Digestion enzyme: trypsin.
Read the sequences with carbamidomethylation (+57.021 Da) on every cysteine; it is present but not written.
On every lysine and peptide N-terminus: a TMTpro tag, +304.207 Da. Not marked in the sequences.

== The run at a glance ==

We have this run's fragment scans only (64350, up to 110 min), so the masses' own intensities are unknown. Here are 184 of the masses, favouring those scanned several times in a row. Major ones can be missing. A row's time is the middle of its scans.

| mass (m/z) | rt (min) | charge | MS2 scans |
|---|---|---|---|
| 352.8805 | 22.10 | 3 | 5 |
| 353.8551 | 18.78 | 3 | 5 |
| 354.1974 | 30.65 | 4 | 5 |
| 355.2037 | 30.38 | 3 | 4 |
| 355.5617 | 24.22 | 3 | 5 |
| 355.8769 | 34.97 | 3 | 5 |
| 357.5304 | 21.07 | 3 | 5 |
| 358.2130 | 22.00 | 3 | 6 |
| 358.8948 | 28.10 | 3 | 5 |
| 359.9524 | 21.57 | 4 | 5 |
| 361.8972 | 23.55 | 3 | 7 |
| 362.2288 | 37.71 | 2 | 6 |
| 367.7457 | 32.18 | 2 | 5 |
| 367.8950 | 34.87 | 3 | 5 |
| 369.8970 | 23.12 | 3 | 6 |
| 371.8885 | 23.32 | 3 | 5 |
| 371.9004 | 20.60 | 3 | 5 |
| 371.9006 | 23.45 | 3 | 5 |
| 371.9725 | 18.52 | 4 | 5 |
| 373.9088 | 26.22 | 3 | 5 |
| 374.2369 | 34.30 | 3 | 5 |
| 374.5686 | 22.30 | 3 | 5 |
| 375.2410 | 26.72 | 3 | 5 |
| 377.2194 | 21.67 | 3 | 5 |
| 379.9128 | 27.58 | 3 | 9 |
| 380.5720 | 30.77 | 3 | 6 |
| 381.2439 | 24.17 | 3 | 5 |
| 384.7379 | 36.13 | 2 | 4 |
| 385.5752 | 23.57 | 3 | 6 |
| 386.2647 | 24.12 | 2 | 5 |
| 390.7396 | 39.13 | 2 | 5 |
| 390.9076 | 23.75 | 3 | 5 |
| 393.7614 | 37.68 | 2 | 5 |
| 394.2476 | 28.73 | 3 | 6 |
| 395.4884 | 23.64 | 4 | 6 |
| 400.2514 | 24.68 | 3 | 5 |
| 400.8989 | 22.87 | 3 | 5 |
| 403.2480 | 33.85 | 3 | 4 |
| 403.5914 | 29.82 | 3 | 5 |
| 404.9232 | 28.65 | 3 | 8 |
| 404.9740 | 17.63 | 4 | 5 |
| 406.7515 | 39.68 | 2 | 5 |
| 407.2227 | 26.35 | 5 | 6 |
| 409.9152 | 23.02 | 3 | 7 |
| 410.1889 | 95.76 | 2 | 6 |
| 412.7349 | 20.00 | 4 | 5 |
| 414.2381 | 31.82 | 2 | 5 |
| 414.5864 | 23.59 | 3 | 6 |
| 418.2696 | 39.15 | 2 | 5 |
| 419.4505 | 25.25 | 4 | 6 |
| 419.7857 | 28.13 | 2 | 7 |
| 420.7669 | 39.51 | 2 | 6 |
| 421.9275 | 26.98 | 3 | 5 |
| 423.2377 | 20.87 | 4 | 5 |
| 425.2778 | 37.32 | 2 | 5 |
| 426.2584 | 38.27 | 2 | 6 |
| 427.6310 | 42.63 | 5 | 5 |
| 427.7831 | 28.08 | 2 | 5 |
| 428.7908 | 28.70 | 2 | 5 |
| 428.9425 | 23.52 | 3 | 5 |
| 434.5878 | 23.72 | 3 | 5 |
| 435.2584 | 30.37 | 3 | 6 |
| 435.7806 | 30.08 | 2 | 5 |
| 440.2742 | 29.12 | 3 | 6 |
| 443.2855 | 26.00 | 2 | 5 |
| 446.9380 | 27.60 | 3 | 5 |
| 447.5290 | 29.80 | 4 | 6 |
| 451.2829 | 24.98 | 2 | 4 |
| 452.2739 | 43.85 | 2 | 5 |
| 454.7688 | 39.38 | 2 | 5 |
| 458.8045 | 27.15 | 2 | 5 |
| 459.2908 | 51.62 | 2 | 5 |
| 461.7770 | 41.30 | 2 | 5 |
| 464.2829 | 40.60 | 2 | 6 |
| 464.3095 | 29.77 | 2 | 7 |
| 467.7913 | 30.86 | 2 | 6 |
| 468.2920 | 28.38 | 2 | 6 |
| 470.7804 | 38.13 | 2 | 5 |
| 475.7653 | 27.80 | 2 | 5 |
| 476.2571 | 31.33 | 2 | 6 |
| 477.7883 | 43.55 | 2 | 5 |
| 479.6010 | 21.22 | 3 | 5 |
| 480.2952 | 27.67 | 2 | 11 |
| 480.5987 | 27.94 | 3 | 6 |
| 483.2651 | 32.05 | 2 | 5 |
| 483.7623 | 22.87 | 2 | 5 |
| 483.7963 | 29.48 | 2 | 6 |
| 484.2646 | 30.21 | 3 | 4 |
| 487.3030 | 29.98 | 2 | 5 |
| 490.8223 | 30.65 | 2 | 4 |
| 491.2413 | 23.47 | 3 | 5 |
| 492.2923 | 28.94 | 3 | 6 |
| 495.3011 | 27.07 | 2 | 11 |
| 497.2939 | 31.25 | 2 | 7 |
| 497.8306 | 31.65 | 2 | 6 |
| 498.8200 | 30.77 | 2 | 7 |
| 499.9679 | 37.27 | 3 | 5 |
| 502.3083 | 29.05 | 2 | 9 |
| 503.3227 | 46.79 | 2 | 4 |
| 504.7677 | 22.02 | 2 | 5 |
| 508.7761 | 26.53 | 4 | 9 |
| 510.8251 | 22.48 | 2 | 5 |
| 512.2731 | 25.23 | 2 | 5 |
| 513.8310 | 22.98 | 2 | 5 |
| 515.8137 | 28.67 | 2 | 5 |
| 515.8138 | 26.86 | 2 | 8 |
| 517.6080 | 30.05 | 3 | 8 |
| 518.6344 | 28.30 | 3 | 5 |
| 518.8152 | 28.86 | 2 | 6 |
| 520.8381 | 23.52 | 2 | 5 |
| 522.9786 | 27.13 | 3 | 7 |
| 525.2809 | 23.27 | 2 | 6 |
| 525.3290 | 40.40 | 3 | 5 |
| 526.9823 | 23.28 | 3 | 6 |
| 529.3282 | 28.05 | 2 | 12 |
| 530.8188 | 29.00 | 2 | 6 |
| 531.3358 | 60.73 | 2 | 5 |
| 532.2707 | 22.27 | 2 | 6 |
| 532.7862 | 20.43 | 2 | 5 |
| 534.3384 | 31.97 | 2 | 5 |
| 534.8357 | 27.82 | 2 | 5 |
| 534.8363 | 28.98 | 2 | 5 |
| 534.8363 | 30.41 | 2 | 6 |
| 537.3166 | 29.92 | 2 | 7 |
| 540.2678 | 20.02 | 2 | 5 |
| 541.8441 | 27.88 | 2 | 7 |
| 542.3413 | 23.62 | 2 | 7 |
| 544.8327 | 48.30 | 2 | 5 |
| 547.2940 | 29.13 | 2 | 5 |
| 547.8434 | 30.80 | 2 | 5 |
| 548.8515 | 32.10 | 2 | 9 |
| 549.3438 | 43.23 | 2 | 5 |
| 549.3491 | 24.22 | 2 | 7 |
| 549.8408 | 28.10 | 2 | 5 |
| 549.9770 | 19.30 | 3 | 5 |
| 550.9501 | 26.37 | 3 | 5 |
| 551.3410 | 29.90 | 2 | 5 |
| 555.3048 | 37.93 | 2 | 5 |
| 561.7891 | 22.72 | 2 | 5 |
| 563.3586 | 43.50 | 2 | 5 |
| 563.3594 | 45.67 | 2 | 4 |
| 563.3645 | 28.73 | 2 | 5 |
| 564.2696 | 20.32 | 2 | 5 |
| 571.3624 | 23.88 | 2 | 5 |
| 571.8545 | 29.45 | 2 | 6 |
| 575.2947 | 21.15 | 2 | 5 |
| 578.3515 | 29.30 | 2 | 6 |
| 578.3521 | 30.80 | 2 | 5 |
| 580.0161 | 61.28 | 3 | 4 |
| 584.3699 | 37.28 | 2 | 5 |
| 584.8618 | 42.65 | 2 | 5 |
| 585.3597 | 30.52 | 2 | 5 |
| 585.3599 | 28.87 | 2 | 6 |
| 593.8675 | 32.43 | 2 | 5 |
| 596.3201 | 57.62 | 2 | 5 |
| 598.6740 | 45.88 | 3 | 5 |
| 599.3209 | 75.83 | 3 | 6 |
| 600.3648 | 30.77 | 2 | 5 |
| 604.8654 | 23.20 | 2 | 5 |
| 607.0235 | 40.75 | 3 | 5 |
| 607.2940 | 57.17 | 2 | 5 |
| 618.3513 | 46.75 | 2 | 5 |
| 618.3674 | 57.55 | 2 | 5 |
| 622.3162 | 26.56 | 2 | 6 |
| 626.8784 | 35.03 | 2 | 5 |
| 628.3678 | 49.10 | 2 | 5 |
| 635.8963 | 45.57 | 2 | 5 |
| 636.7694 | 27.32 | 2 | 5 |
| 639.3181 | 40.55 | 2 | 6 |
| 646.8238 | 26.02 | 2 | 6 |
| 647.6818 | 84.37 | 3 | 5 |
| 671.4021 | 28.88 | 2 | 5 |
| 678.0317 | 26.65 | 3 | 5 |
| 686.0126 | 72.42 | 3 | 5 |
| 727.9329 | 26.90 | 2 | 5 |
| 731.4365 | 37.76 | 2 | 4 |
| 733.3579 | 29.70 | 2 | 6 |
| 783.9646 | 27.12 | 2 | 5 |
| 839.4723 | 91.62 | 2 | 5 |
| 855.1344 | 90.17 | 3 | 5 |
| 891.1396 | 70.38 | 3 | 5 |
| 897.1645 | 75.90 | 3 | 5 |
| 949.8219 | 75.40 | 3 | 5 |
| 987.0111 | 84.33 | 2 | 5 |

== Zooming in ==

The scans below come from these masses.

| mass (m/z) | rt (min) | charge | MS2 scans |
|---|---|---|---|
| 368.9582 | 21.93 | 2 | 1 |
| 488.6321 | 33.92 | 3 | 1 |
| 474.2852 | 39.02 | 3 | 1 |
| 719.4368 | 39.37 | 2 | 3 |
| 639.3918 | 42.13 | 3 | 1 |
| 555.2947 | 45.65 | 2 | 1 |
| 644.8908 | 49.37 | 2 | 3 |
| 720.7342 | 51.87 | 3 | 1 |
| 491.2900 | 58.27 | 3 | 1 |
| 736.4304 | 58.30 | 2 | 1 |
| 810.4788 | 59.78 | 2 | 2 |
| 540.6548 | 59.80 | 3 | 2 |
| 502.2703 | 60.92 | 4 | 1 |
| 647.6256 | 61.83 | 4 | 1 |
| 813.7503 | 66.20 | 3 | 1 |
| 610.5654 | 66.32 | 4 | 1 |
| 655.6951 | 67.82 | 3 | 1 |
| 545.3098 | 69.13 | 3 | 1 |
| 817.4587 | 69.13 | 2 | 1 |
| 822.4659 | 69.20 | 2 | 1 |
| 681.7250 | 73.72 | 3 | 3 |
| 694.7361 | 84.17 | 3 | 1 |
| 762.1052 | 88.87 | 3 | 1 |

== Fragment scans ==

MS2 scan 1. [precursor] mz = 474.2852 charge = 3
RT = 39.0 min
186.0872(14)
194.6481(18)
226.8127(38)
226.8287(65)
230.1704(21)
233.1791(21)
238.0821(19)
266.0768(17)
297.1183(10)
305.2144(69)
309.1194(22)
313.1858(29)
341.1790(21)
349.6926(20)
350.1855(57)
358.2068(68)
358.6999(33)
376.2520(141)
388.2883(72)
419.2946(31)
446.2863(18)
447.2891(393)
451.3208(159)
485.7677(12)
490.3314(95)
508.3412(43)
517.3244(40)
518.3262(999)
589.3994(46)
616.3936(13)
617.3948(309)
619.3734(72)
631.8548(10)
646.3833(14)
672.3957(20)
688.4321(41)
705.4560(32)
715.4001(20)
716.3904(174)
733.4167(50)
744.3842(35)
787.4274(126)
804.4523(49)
Labelled peaks: 451.3208 y1 | 508.3412 y2 | 733.4167 y4 | 804.4523 y5 | 376.2520 b1 | 447.2891 b2 | 518.3262 b3 | 617.3948 b4 | 688.4321 b5 | 619.3734 y3-NH3 | 716.3904 y4-NH3 | 358.6999 y4-NH3(2+) | 787.4274 y5-NH3 | 419.2946 a2 | 490.3314 a3 | 589.3994 a4 | 186.0872 internal QG | 297.1183 internal AN[-17.0265]Q | 313.1858 internal AAVA | 305.2144 whole tag
Match: AAAVAN[-17.0265]QGK
Probability correct: 55%
Alternative assignments: AAAVANQ[-17.0265]GK 20%

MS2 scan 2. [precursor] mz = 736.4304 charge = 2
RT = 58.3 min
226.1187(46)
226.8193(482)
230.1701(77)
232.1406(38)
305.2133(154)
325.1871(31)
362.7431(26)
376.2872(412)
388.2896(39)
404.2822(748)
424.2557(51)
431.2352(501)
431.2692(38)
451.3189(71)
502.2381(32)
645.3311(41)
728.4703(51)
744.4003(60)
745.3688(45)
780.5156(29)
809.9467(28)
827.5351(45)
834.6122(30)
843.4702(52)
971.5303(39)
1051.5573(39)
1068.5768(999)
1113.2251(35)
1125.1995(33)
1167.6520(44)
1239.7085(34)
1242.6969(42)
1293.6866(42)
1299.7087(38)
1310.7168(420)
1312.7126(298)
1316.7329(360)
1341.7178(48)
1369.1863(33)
Labelled peaks: 232.1406 y2 | 431.2352 y4 | 645.3311 y6 | 744.4003 y7 | 843.4702 y8 | 971.5303 y9 | 1068.5768 y10 | 404.2822 b1 | 728.4703 b4 | 827.5351 b5 | 1051.5573 y10-NH3 | 376.2872 a1 | 226.1187 internal PQ | 325.1871 internal PQV | 424.2557 internal PQVV | 305.2133 whole tag
Match: VPQVVVDAQGR
Probability correct: 99%
Alternative assignments: none found

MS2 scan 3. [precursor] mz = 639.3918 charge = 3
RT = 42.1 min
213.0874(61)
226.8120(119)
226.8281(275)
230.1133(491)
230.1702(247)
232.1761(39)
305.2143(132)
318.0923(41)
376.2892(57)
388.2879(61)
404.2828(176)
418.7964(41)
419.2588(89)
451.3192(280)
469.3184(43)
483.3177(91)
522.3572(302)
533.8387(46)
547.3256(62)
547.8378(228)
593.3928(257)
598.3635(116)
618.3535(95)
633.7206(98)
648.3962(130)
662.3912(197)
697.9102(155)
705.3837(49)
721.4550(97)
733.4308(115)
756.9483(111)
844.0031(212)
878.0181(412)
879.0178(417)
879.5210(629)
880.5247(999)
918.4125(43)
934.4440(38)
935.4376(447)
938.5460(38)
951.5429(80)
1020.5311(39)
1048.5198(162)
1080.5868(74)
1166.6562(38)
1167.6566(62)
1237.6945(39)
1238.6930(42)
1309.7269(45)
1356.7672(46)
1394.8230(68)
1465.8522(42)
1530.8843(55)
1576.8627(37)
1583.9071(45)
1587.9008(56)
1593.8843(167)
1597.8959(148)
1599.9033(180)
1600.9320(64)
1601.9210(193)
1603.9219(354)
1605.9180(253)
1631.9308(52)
Labelled peaks: 451.3192 y1 | 522.3572 y2 | 593.3928 y3 | 721.4550 y4 | 951.5429 y6 | 1080.5868 y7 | 756.9483 y8(2+) | 404.2828 b1 | 418.7964 b2(2+) | 483.3177 b3(2+) | 547.8378 b4(2+) | 598.3635 b5(2+) | 662.3912 b6(2+) | 1394.8230 b7 | 697.9102 b7(2+) | 1465.8522 b8 | 733.4308 b8(2+) | 376.2892 a1 | 633.7206 precursor-NH3(3+) | 305.2143 whole tag
Match: VKEETQAAK
Probability correct: 99%
Alternative assignments: none found

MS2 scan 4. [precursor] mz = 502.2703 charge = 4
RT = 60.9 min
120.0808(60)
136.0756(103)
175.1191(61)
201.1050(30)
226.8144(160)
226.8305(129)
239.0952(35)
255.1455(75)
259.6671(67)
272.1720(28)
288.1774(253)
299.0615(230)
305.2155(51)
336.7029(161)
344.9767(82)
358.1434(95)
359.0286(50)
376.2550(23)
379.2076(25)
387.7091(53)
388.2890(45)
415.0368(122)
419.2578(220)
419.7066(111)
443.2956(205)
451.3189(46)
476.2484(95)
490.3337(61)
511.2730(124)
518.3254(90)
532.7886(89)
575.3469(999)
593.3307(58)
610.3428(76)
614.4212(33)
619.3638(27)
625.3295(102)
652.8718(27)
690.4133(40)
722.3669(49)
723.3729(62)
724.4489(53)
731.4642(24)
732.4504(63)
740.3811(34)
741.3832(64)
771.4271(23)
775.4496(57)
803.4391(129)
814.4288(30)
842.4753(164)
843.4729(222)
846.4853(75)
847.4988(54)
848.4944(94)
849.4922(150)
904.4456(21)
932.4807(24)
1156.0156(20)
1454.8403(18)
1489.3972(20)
Labelled peaks: 175.1191 y1 | 511.2730 y4 | 610.3428 y5 | 379.2076 y6(2+) | 814.4288 y7 | 723.3729 b3 | 419.7066 b4(2+) | 476.2484 b5(2+) | 532.7886 b6(2+) | 625.3295 b8(2+) | 740.3811 y6-NH3 | 120.0808 imm(F) | 305.2155 whole tag
Match: RM[+15.9949]DDLLQGFVAQHR
Probability correct: 99%
Alternative assignments: none found

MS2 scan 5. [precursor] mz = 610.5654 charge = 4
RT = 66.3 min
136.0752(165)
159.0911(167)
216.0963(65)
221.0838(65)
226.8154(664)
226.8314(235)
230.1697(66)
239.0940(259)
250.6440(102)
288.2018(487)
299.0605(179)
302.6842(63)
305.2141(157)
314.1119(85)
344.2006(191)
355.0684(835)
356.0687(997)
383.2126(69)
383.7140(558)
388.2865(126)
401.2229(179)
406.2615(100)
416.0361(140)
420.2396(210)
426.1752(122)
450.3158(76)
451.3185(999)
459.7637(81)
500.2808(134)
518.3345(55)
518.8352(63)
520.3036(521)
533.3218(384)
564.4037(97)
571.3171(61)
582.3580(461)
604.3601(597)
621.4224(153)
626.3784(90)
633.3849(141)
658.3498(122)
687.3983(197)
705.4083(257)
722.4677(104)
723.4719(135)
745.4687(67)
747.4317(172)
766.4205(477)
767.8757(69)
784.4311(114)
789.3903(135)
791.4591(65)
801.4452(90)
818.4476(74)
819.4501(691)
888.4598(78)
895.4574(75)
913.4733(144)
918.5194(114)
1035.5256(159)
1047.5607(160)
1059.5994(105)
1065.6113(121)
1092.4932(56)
Labelled peaks: 288.2018 y2 | 500.2808 y4 | 250.6440 y4(2+) | 571.3171 y5 | 658.3498 y6 | 789.3903 y7 | 888.4598 y8 | 1035.5256 y9 | 406.2615 b1 | 520.3036 b2 | 633.3849 b3 | 747.4317 b4 | 767.8757 b10-NH3(2+) | 136.0752 imm(Y) | 305.2141 whole tag
Match: TNLNYQQTHFVMSAPDIR
Probability correct: 99%
Alternative assignments: none found
Probably co-isolated: DIATNVEWM[+15.9949]K, charge 3, m/z 611.00; its peaks: 451.3185 y1 | 533.3218 b2 | 604.3601 b3 | 705.4083 b4 | 784.4311 y3 | 819.4501 b5 | 913.4733 y4 | 918.5194 b6 | 1047.5607 b7

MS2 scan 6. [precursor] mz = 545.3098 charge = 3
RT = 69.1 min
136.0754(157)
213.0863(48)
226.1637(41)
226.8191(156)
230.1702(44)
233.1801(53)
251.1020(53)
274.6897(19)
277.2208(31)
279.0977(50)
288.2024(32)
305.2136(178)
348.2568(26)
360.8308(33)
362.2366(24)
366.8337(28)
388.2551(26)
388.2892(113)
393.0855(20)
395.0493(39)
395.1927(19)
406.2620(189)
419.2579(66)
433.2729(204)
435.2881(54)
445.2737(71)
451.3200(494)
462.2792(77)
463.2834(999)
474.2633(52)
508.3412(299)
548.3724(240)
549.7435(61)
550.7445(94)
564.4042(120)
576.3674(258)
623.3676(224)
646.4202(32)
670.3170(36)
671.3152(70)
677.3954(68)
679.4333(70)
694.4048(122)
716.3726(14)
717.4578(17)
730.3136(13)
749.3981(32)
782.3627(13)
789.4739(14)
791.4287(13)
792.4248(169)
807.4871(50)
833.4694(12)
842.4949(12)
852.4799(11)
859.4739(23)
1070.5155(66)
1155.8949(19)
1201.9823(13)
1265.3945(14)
Labelled peaks: 451.3200 y1 | 226.1637 y1(2+) | 564.4042 y2 | 679.4333 y3 | 842.4949 y4 | 433.2729 b1 | 677.3954 b3 | 792.4248 b4 | 1070.5155 b6 | 136.0754 imm(Y) | 305.2136 whole tag
Match: QLMDYDIK
Probability correct: 99%
Alternative assignments: none found

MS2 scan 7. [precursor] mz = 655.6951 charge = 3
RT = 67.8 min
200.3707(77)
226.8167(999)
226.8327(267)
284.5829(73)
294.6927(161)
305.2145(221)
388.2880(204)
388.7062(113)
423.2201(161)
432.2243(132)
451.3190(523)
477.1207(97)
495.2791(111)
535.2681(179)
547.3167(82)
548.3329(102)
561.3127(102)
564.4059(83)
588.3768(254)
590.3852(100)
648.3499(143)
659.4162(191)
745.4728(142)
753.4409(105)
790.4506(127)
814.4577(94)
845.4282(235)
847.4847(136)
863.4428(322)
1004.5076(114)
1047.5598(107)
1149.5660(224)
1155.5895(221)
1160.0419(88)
Labelled peaks: 451.3190 y1 | 588.3768 y2 | 294.6927 y2(2+) | 659.4162 y3 | 790.4506 y4 | 495.2791 y6(2+) | 535.2681 b2 | 648.3499 b3 | 863.4428 b5 | 1047.5598 b7 | 845.4282 b5-H2O | 305.2145 whole tag
Match: N[+0.9840]DLQSIAQMAHK
Probability correct: 98%
Alternative assignments: none found

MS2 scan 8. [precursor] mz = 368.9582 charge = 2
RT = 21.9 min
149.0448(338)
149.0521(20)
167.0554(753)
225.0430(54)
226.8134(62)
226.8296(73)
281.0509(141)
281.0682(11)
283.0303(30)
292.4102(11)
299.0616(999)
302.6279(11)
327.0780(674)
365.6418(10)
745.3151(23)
Labelled peaks: -
Match: none found

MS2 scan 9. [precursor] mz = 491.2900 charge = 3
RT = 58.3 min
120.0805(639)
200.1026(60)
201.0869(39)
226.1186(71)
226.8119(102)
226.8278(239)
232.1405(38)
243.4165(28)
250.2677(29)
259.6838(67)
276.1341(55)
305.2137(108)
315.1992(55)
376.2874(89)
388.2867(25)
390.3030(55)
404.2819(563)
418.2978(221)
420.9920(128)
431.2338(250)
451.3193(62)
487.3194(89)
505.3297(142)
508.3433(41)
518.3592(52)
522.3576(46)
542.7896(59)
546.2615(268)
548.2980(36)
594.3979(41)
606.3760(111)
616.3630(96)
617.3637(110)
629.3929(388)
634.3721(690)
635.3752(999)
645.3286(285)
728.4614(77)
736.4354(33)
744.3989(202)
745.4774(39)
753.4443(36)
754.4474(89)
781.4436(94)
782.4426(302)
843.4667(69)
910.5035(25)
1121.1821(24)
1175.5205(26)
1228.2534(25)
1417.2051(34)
The same neutral mass as scan 2, in a different charge state and at about the same time. The peaks in common include that scan's b1, b4, y2, y4, y6, y7 and y8.
Labelled peaks: 232.1405 y2 | 431.2338 y4 | 546.2615 y5 | 645.3286 y6 | 744.3989 y7 | 843.4667 y8 | 404.2819 b1 | 629.3929 b3 | 728.4614 b4 | 376.2874 a1 | 305.2137 whole tag
Match: VPQVVVDAQGR
Probability correct: 99%
Alternative assignments: none found

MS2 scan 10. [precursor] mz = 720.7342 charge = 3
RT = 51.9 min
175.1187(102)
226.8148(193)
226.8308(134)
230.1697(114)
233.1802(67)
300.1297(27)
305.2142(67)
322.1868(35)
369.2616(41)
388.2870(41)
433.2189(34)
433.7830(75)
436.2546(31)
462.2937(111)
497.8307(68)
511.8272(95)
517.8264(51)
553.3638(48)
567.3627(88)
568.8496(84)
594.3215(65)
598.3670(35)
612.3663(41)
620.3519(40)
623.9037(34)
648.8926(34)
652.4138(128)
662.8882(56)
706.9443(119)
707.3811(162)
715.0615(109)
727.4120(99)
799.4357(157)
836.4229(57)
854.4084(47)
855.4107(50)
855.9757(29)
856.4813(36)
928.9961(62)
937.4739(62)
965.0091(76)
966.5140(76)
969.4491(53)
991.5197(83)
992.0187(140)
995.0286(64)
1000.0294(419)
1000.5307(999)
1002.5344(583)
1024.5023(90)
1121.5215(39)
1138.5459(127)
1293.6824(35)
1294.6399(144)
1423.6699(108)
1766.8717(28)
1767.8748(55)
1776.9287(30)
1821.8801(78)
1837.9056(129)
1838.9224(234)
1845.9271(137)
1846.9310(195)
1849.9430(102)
Labelled peaks: 175.1187 y1 | 322.1868 y2 | 620.3519 y5 | 707.3811 y6 | 836.4229 y7 | 937.4739 y8 | 1024.5023 y9 | 1138.5459 y10 | 1294.6399 y12 | 1423.6699 y13 | 369.2616 b1(2+) | 433.7830 b2(2+) | 462.2937 b3(2+) | 511.8272 b4(2+) | 568.8496 b5(2+) | 612.3663 b6(2+) | 662.8882 b7(2+) | 727.4120 b8(2+) | 799.4357 b10(2+) | 855.9757 b11(2+) | 433.2189 y3-NH3 | 1121.5215 y10-NH3 | 715.0615 precursor-NH3(3+) | 305.2142 whole tag | 856.4813 b11(2+) 13C
Match: KEGVNSTESGLQFR
Probability correct: 99%
Alternative assignments: none found

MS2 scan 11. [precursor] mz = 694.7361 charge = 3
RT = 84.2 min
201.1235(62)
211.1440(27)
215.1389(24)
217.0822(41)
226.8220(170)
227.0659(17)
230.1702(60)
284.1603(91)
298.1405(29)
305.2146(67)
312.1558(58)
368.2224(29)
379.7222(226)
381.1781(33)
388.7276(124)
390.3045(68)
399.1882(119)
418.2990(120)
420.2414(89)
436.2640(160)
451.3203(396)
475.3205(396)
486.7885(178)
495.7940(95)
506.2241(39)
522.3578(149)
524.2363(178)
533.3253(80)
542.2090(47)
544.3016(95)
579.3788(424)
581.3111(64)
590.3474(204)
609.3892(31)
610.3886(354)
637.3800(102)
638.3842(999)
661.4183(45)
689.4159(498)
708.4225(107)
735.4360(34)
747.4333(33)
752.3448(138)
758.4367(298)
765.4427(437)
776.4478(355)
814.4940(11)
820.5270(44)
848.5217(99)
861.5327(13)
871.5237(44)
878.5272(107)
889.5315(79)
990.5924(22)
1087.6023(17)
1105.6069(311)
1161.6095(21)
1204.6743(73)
Labelled peaks: 451.3203 y1 | 522.3578 y2 | 579.3788 y3 | 708.4225 y4 | 765.4427 y5 | 878.5272 y6 | 420.2414 b1 | 533.3253 b2 | 590.3474 b3 | 689.4159 b4 | 776.4478 b5 | 889.5315 b6 | 1105.6069 b8 | 1204.6743 b9 | 747.4333 y5-H2O | 758.4367 b5-H2O | 871.5237 b6-H2O | 1087.6023 b8-H2O | 661.4183 a4 | 861.5327 a6 | 201.1235 internal SL | 215.1389 internal LT | 217.0822 internal TD | 305.2146 whole tag
Match: DLGVSLTDVIGEGAK
Probability correct: 99%
Alternative assignments: none found

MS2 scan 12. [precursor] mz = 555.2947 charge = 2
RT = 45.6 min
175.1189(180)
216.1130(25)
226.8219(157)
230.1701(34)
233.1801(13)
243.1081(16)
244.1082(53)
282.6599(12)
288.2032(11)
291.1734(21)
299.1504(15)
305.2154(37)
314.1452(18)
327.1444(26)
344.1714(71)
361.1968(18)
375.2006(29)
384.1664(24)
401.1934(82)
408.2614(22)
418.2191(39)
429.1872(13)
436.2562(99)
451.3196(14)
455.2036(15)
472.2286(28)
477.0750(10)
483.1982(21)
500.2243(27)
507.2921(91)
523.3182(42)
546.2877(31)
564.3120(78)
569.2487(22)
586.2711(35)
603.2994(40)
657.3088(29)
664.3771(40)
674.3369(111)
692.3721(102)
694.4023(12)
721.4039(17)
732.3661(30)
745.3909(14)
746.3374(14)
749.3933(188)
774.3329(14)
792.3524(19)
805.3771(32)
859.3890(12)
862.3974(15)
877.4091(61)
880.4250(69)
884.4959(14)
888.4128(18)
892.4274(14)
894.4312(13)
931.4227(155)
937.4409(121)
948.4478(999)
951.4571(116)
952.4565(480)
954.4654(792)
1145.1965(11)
Labelled peaks: 175.1189 y1 | 361.1968 y2 | 418.2191 y3 | 603.2994 y5 | 674.3369 y6 | 436.2562 b1 | 507.2921 b2 | 564.3120 b3 | 692.3721 b4 | 749.3933 b5 | 344.1714 y2-NH3 | 401.1934 y3-NH3 | 586.2711 y5-NH3 | 657.3088 y6-NH3 | 732.3661 b5-NH3 | 408.2614 a1 | 664.3771 a4 | 243.1081 internal GQG | 314.1452 internal AGQG | 429.1872 internal GQGW | 305.2154 whole tag
Match: MAGQGWR
Probability correct: 99%
Alternative assignments: none found

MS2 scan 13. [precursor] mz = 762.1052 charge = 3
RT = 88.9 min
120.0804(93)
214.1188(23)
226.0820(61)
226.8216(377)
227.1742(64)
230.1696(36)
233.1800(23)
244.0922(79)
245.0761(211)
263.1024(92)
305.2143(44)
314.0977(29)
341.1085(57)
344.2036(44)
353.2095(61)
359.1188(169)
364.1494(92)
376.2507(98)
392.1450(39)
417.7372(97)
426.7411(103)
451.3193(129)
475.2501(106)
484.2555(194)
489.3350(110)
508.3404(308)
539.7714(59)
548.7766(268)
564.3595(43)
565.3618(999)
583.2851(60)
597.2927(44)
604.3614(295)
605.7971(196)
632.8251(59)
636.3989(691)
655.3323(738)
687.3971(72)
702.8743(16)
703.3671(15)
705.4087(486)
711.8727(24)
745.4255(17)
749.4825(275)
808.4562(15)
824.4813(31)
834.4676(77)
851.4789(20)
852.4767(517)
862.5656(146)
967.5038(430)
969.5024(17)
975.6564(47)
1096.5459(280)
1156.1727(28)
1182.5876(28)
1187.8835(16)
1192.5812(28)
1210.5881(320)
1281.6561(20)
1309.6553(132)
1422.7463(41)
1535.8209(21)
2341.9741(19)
Labelled peaks: 451.3193 y1 | 508.3404 y2 | 565.3618 y3 | 636.3989 y4 | 749.4825 y5 | 862.5656 y6 | 975.6564 y7 | 376.2507 b1 | 489.3350 b2 | 604.3614 b3 | 705.4087 b4 | 852.4767 b5 | 967.5038 b6 | 1096.5459 b7 | 1210.5881 b8 | 1309.6553 b9 | 1422.7463 b10 | 1535.8209 b11 | 687.3971 b4-H2O | 834.4676 b5-H2O | 1192.5812 b8-H2O | 824.4813 a5 | 1182.5876 a8 | 1281.6561 a9 | 214.1188 internal NV | 226.0820 internal EN-H2O | 227.1742 internal IL | 244.0922 internal EN | 245.0761 internal DE | 263.1024 internal FD | 341.1085 internal DEN-H2O | 359.1188 internal DEN | 364.1494 internal DTF | 392.1450 internal FDE | 120.0804 imm(F) | 305.2143 whole tag
Match: ALDTFDENVILIAGGK
Probability correct: 99%
Alternative assignments: none found

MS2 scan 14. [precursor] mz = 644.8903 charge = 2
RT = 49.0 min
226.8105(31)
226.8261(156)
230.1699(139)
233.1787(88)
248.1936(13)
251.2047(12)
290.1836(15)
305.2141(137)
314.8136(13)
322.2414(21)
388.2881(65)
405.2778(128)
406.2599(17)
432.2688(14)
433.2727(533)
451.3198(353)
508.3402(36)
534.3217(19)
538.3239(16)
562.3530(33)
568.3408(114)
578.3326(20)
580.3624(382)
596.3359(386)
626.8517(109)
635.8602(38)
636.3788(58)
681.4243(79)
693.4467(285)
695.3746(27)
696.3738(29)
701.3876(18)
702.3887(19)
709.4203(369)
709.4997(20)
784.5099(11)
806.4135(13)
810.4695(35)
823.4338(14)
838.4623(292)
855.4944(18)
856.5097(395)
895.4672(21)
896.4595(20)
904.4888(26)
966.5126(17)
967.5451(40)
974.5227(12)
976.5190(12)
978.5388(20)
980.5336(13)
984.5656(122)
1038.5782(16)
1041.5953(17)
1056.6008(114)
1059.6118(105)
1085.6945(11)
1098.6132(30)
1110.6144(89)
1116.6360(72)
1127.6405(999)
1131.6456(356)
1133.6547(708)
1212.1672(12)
Labelled peaks: -
Match: unidentified

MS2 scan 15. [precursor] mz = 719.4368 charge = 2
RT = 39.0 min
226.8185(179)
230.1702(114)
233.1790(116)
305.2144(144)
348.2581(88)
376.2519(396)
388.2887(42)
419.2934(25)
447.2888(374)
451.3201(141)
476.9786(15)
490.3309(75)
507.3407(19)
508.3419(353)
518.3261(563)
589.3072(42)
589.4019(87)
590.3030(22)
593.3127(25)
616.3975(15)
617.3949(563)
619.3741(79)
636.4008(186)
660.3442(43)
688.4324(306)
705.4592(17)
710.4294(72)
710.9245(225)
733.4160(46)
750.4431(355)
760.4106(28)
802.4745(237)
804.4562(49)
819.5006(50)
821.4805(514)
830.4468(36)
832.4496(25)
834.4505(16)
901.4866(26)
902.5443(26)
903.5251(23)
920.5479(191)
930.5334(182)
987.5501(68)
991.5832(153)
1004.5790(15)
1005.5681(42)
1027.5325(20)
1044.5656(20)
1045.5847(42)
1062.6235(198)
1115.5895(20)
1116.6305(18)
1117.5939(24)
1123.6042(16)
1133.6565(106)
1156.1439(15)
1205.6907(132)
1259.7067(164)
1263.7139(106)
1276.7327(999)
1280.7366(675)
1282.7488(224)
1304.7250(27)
Labelled peaks: 451.3201 y1 | 508.3419 y2 | 636.4008 y3 | 750.4431 y4 | 821.4805 y5 | 920.5479 y6 | 991.5832 y7 | 1062.6235 y8 | 376.2519 b1 | 447.2888 b2 | 518.3261 b3 | 617.3949 b4 | 688.4324 b5 | 802.4745 b6 | 930.5334 b7 | 987.5501 b8 | 619.3741 y3-NH3 | 733.4160 y4-NH3 | 804.4562 y5-NH3 | 903.5251 y6-NH3 | 348.2581 a1 | 419.2934 a2 | 490.3309 a3 | 589.4019 a4 | 902.5443 a7 | 710.4294 precursor-H2O(2+) | 710.9245 precursor-NH3(2+) | 305.2144 whole tag
Match: AAAVANQGK
Probability correct: 99%
Alternative assignments: none found

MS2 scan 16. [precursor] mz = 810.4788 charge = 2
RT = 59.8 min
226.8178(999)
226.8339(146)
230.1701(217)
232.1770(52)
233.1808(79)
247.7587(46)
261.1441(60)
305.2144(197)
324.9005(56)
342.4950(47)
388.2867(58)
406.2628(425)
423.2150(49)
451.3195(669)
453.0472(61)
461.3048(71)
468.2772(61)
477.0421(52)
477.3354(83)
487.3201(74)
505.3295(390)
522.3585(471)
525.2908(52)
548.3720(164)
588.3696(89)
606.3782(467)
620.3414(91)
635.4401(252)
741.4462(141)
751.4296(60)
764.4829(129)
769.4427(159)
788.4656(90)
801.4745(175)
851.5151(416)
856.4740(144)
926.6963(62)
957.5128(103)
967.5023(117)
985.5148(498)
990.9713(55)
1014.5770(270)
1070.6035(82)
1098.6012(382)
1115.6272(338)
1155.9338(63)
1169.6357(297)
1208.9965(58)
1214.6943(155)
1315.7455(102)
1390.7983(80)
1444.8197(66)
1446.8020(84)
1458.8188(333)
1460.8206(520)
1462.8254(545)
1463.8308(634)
Labelled peaks: 451.3195 y1 | 522.3585 y2 | 635.4401 y3 | 764.4829 y4 | 851.5151 y5 | 1014.5770 y6 | 1115.6272 y7 | 1214.6943 y8 | 406.2628 b1 | 505.3295 b2 | 606.3782 b3 | 769.4427 b4 | 856.4740 b5 | 985.5148 b6 | 1098.6012 b7 | 1169.6357 b8 | 487.3201 b2-H2O | 588.3696 b3-H2O | 751.4296 b4-H2O | 967.5023 b6-H2O | 477.3354 a2 | 741.4462 a4 | 1070.6035 a7 | 801.4745 precursor-H2O(2+) | 305.2144 whole tag
Match: TVTYSELAK
Probability correct: 99%
Alternative assignments: none found

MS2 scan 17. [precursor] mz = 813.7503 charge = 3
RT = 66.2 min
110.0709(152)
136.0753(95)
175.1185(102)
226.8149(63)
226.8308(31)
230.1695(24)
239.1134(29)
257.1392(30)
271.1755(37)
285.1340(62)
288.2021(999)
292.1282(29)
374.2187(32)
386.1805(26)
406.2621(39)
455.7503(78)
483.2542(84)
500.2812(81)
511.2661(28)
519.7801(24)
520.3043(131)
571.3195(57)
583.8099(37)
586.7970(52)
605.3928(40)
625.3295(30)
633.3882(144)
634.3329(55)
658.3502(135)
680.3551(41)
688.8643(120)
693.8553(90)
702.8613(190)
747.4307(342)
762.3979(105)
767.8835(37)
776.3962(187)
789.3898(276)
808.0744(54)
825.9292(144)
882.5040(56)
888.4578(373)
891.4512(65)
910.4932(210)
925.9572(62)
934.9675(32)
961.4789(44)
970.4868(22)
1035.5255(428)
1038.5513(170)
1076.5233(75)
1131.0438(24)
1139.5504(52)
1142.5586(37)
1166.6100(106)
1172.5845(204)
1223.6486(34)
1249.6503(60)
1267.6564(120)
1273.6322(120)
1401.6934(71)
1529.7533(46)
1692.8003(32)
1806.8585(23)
Same neutral mass as scan 5, at another charge and at about the same time. Shared peaks include that scan's b4, y2, y4, y5, y6, y7, y8 and y9.
Labelled peaks: 175.1185 y1 | 288.2021 y2 | 500.2812 y4 | 571.3195 y5 | 658.3502 y6 | 789.3898 y7 | 888.4578 y8 | 1035.5255 y9 | 1172.5845 y10 | 586.7970 y10(2+) | 1273.6322 y11 | 1401.6934 y12 | 1529.7533 y13 | 1692.8003 y14 | 1806.8585 y15 | 406.2621 b1 | 520.3043 b2 | 633.3882 b3 | 747.4307 b4 | 910.4932 b5 | 1038.5513 b6 | 1166.6100 b7 | 1267.6564 b8 | 702.8613 b9(2+) | 776.3962 b10(2+) | 825.9292 b11(2+) | 891.4512 b12(2+) | 934.9675 b13(2+) | 970.4868 b14(2+) | 1076.5233 b16(2+) | 271.1755 y2-NH3 | 483.2542 y4-NH3 | 1249.6503 b8-H2O | 693.8553 b9-H2O(2+) | 767.8835 b10-NH3(2+) | 925.9572 b13-H2O(2+) | 961.4789 b14-H2O(2+) | 605.3928 a3 | 882.5040 a5 | 808.0744 precursor-NH3(3+) | 239.1134 internal TH | 257.1392 internal HF-CO | 285.1340 internal HF | 292.1282 internal YQ | 386.1805 internal THF | 110.0709 imm(H) | 136.0753 imm(Y)
Match: TNLNYQQTHFVMSAPDIR
Probability correct: 99%
Alternative assignments: none found

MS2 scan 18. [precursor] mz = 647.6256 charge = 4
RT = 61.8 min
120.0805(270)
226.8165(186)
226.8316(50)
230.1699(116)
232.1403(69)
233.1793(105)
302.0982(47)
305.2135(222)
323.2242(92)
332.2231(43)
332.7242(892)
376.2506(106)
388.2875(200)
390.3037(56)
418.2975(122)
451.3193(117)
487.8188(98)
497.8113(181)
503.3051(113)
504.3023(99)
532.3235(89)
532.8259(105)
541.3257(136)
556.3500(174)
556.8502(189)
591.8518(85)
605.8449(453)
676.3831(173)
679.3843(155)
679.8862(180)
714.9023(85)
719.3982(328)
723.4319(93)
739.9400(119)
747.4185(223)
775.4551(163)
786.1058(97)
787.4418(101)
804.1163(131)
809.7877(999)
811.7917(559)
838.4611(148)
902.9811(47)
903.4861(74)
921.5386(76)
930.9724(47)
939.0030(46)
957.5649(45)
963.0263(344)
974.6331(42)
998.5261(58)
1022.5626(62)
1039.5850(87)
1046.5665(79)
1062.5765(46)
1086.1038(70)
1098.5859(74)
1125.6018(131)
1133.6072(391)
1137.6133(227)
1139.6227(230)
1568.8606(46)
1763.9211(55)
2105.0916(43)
Labelled peaks: -
Match: no peptide assigned

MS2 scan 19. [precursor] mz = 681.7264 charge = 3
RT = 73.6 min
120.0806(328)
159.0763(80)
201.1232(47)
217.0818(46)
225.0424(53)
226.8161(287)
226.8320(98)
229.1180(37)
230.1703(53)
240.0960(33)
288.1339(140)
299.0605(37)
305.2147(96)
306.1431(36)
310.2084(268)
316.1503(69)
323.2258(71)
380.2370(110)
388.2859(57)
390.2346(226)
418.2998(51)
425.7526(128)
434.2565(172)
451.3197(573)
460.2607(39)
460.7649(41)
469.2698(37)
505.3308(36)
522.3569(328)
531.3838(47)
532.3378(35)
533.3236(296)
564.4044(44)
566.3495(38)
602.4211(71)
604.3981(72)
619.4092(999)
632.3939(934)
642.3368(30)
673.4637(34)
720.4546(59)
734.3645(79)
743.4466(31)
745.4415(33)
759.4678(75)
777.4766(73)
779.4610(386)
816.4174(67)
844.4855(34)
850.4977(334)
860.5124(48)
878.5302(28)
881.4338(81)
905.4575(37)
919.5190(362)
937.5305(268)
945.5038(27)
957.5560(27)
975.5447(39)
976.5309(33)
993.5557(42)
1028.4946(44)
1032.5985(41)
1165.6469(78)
Labelled peaks: 451.3197 y1 | 522.3569 y2 | 619.4092 y3 | 310.2084 y3(2+) | 720.4546 y4 | 777.4766 y5 | 878.5302 y6 | 993.5557 y7 | 434.2565 b1 | 533.3236 b2 | 632.3939 b3 | 779.4610 b4 | 850.4977 b5 | 937.5305 b6 | 1165.6469 b8 | 759.4678 y5-H2O | 380.2370 y5-H2O(2+) | 860.5124 y6-H2O | 975.5447 y7-H2O | 976.5309 y7-NH3 | 919.5190 b6-H2O | 1032.5985 b7-H2O | 505.3308 a2 | 604.3981 a3 | 159.0763 internal AS | 201.1232 internal SI | 217.0818 internal DT | 229.1180 internal ID | 288.1339 internal FAS-H2O | 306.1431 internal FAS | 316.1503 internal SID | 120.0806 imm(F) | 305.2147 whole tag
Match: EVVFASIDTGTPAK
Probability correct: 99%
Alternative assignments: none found

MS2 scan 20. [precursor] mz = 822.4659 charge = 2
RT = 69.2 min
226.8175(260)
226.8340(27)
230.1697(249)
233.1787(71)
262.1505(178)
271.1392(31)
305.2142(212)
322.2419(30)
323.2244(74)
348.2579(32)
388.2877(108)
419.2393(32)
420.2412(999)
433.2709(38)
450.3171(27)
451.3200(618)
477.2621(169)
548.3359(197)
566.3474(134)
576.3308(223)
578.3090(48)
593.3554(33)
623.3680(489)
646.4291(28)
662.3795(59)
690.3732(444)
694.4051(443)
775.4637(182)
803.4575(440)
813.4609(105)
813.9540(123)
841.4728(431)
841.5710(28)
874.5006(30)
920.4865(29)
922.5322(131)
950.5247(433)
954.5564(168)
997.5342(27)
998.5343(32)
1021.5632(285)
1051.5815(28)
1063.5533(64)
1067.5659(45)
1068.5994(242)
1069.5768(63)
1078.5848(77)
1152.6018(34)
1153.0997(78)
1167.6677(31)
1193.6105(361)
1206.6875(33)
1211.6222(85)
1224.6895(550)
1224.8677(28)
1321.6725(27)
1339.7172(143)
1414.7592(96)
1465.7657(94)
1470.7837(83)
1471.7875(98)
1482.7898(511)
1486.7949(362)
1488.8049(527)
Labelled peaks: 451.3200 y1 | 566.3474 y2 | 623.3680 y3 | 694.4051 y4 | 841.4728 y5 | 954.5564 y6 | 1068.5994 y7 | 1167.6677 y8 | 1224.6895 y9 | 420.2412 b1 | 477.2621 b2 | 576.3308 b3 | 690.3732 b4 | 803.4575 b5 | 950.5247 b6 | 1021.5632 b7 | 1078.5848 b8 | 1193.6105 b9 | 1051.5815 y7-NH3 | 1206.6875 y9-H2O | 548.3359 a3 | 662.3795 a4 | 775.4637 a5 | 922.5322 a6 | 813.4609 precursor-H2O(2+) | 813.9540 precursor-NH3(2+) | 271.1392 internal GVN | 305.2142 whole tag
Match: N[+0.9840]GVNLFAGDK
Probability correct: 99%
Alternative assignments: none found

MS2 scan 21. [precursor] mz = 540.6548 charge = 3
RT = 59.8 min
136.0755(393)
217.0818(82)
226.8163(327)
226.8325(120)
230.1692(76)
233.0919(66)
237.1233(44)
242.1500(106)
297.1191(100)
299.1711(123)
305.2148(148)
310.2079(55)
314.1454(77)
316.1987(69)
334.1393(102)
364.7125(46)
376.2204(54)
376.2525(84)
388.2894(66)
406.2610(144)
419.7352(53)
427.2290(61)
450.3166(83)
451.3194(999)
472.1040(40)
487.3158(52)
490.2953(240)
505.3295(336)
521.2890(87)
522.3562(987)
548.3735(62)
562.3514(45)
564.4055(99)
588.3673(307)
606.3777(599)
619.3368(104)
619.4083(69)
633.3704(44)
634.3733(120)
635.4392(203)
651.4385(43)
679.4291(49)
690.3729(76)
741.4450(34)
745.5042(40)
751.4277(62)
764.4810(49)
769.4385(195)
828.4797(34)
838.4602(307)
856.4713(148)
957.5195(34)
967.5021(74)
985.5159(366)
Same neutral mass as scan 16, in a different charge state and at about the same time. Shared peaks include scan 16's b3, b4, b5, b6, y1, y2, y3 and y4.
Labelled peaks: 451.3194 y1 | 522.3562 y2 | 635.4392 y3 | 764.4810 y4 | 406.2610 b1 | 505.3295 b2 | 606.3777 b3 | 769.4385 b4 | 856.4713 b5 | 985.5159 b6 | 487.3158 b2-H2O | 588.3673 b3-H2O | 751.4277 b4-H2O | 838.4602 b5-H2O | 967.5021 b6-H2O | 741.4450 a4 | 828.4797 a5 | 957.5195 a6 | 217.0818 internal SE | 136.0755 imm(Y) | 305.2148 whole tag
Match: TVTYSELAK
Probability correct: 99%
Alternative assignments: none found

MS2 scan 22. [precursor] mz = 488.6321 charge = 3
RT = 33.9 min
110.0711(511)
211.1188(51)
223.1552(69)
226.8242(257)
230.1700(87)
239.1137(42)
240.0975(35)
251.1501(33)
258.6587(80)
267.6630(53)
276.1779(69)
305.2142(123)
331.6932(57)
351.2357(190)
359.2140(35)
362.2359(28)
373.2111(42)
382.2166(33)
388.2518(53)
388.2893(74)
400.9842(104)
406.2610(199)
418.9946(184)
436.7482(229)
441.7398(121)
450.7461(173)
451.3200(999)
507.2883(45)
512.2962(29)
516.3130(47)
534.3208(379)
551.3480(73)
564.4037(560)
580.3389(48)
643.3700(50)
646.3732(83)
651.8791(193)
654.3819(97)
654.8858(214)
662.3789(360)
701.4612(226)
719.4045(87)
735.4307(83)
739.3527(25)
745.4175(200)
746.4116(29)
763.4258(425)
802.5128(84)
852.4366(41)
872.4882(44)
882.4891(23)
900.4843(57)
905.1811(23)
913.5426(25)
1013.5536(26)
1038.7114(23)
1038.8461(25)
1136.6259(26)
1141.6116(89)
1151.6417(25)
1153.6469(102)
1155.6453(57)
Labelled peaks: 451.3200 y1 | 564.4037 y2 | 701.4612 y3 | 351.2357 y3(2+) | 802.5128 y4 | 406.2610 b1 | 534.3208 b2 | 662.3789 b3 | 763.4258 b4 | 900.4843 b5 | 450.7461 b5(2+) | 507.2883 b6(2+) | 913.5426 y5-NH3 | 516.3130 b2-H2O | 745.4175 b4-H2O | 441.7398 b5-H2O(2+) | 735.4307 a4 | 872.4882 a5 | 211.1188 internal TH-CO | 223.1552 internal HI-CO | 239.1137 internal TH | 251.1501 internal HI | 110.0711 imm(H) | 305.2142 whole tag
Match: TQQTHIK
Probability correct: 99%
Alternative assignments: none found

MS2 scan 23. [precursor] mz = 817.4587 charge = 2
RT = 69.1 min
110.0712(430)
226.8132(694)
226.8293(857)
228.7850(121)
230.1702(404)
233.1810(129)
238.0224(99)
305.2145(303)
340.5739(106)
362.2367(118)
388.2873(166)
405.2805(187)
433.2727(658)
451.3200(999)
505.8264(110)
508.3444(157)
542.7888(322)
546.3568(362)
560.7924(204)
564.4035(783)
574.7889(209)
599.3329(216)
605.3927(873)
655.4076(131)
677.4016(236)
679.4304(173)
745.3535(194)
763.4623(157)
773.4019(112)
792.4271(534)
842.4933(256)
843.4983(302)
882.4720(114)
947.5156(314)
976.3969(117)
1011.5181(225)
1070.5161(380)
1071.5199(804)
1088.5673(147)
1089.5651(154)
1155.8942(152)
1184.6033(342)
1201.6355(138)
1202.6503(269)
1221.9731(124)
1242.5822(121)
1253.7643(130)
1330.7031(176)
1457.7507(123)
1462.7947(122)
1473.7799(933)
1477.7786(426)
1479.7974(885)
Same neutral mass as scan 6, at another charge and at about the same time. Shared peaks include scan 6's b1, b3, b4, b6, y1, y2, y3 and y4.
Labelled peaks: 451.3200 y1 | 564.4035 y2 | 679.4304 y3 | 842.4933 y4 | 1088.5673 y6 | 1201.6355 y7 | 433.2727 b1 | 546.3568 b2 | 677.4016 b3 | 792.4271 b4 | 1070.5161 b6 | 405.2805 a1 | 305.2145 whole tag | 1089.5651 y6 13C
Match: QLMDYDIK
Probability correct: 99%
Alternative assignments: none found

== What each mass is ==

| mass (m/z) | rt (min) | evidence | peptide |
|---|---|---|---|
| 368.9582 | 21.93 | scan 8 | unlabelled |
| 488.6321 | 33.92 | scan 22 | TQQTHIK |
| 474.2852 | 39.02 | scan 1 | AAAVAN[-17.0265]QGK (uncertain) |
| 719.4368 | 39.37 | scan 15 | AAAVANQGK |
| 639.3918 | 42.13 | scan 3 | VKEETQAAK |
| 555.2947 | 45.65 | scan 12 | MAGQGWR |
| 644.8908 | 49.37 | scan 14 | unlabelled |
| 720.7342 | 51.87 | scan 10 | KEGVNSTESGLQFR |
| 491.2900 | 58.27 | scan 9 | VPQVVVDAQGR |
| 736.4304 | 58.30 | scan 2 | VPQVVVDAQGR |
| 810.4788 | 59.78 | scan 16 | TVTYSELAK |
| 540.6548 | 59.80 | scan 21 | TVTYSELAK |
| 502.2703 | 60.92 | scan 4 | RM[+15.9949]DDLLQGFVAQHR |
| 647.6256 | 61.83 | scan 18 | unlabelled |
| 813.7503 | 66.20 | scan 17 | TNLNYQQTHFVMSAPDIR |
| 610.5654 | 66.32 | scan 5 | TNLNYQQTHFVMSAPDIR |
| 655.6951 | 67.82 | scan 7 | N[+0.9840]DLQSIAQMAHK |
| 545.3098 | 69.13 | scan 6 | QLMDYDIK |
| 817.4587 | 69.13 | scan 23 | QLMDYDIK |
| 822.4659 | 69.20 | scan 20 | N[+0.9840]GVNLFAGDK |
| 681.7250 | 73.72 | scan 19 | EVVFASIDTGTPAK |
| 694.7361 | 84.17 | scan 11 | DLGVSLTDVIGEGAK |
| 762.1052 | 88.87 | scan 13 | ALDTFDENVILIAGGK |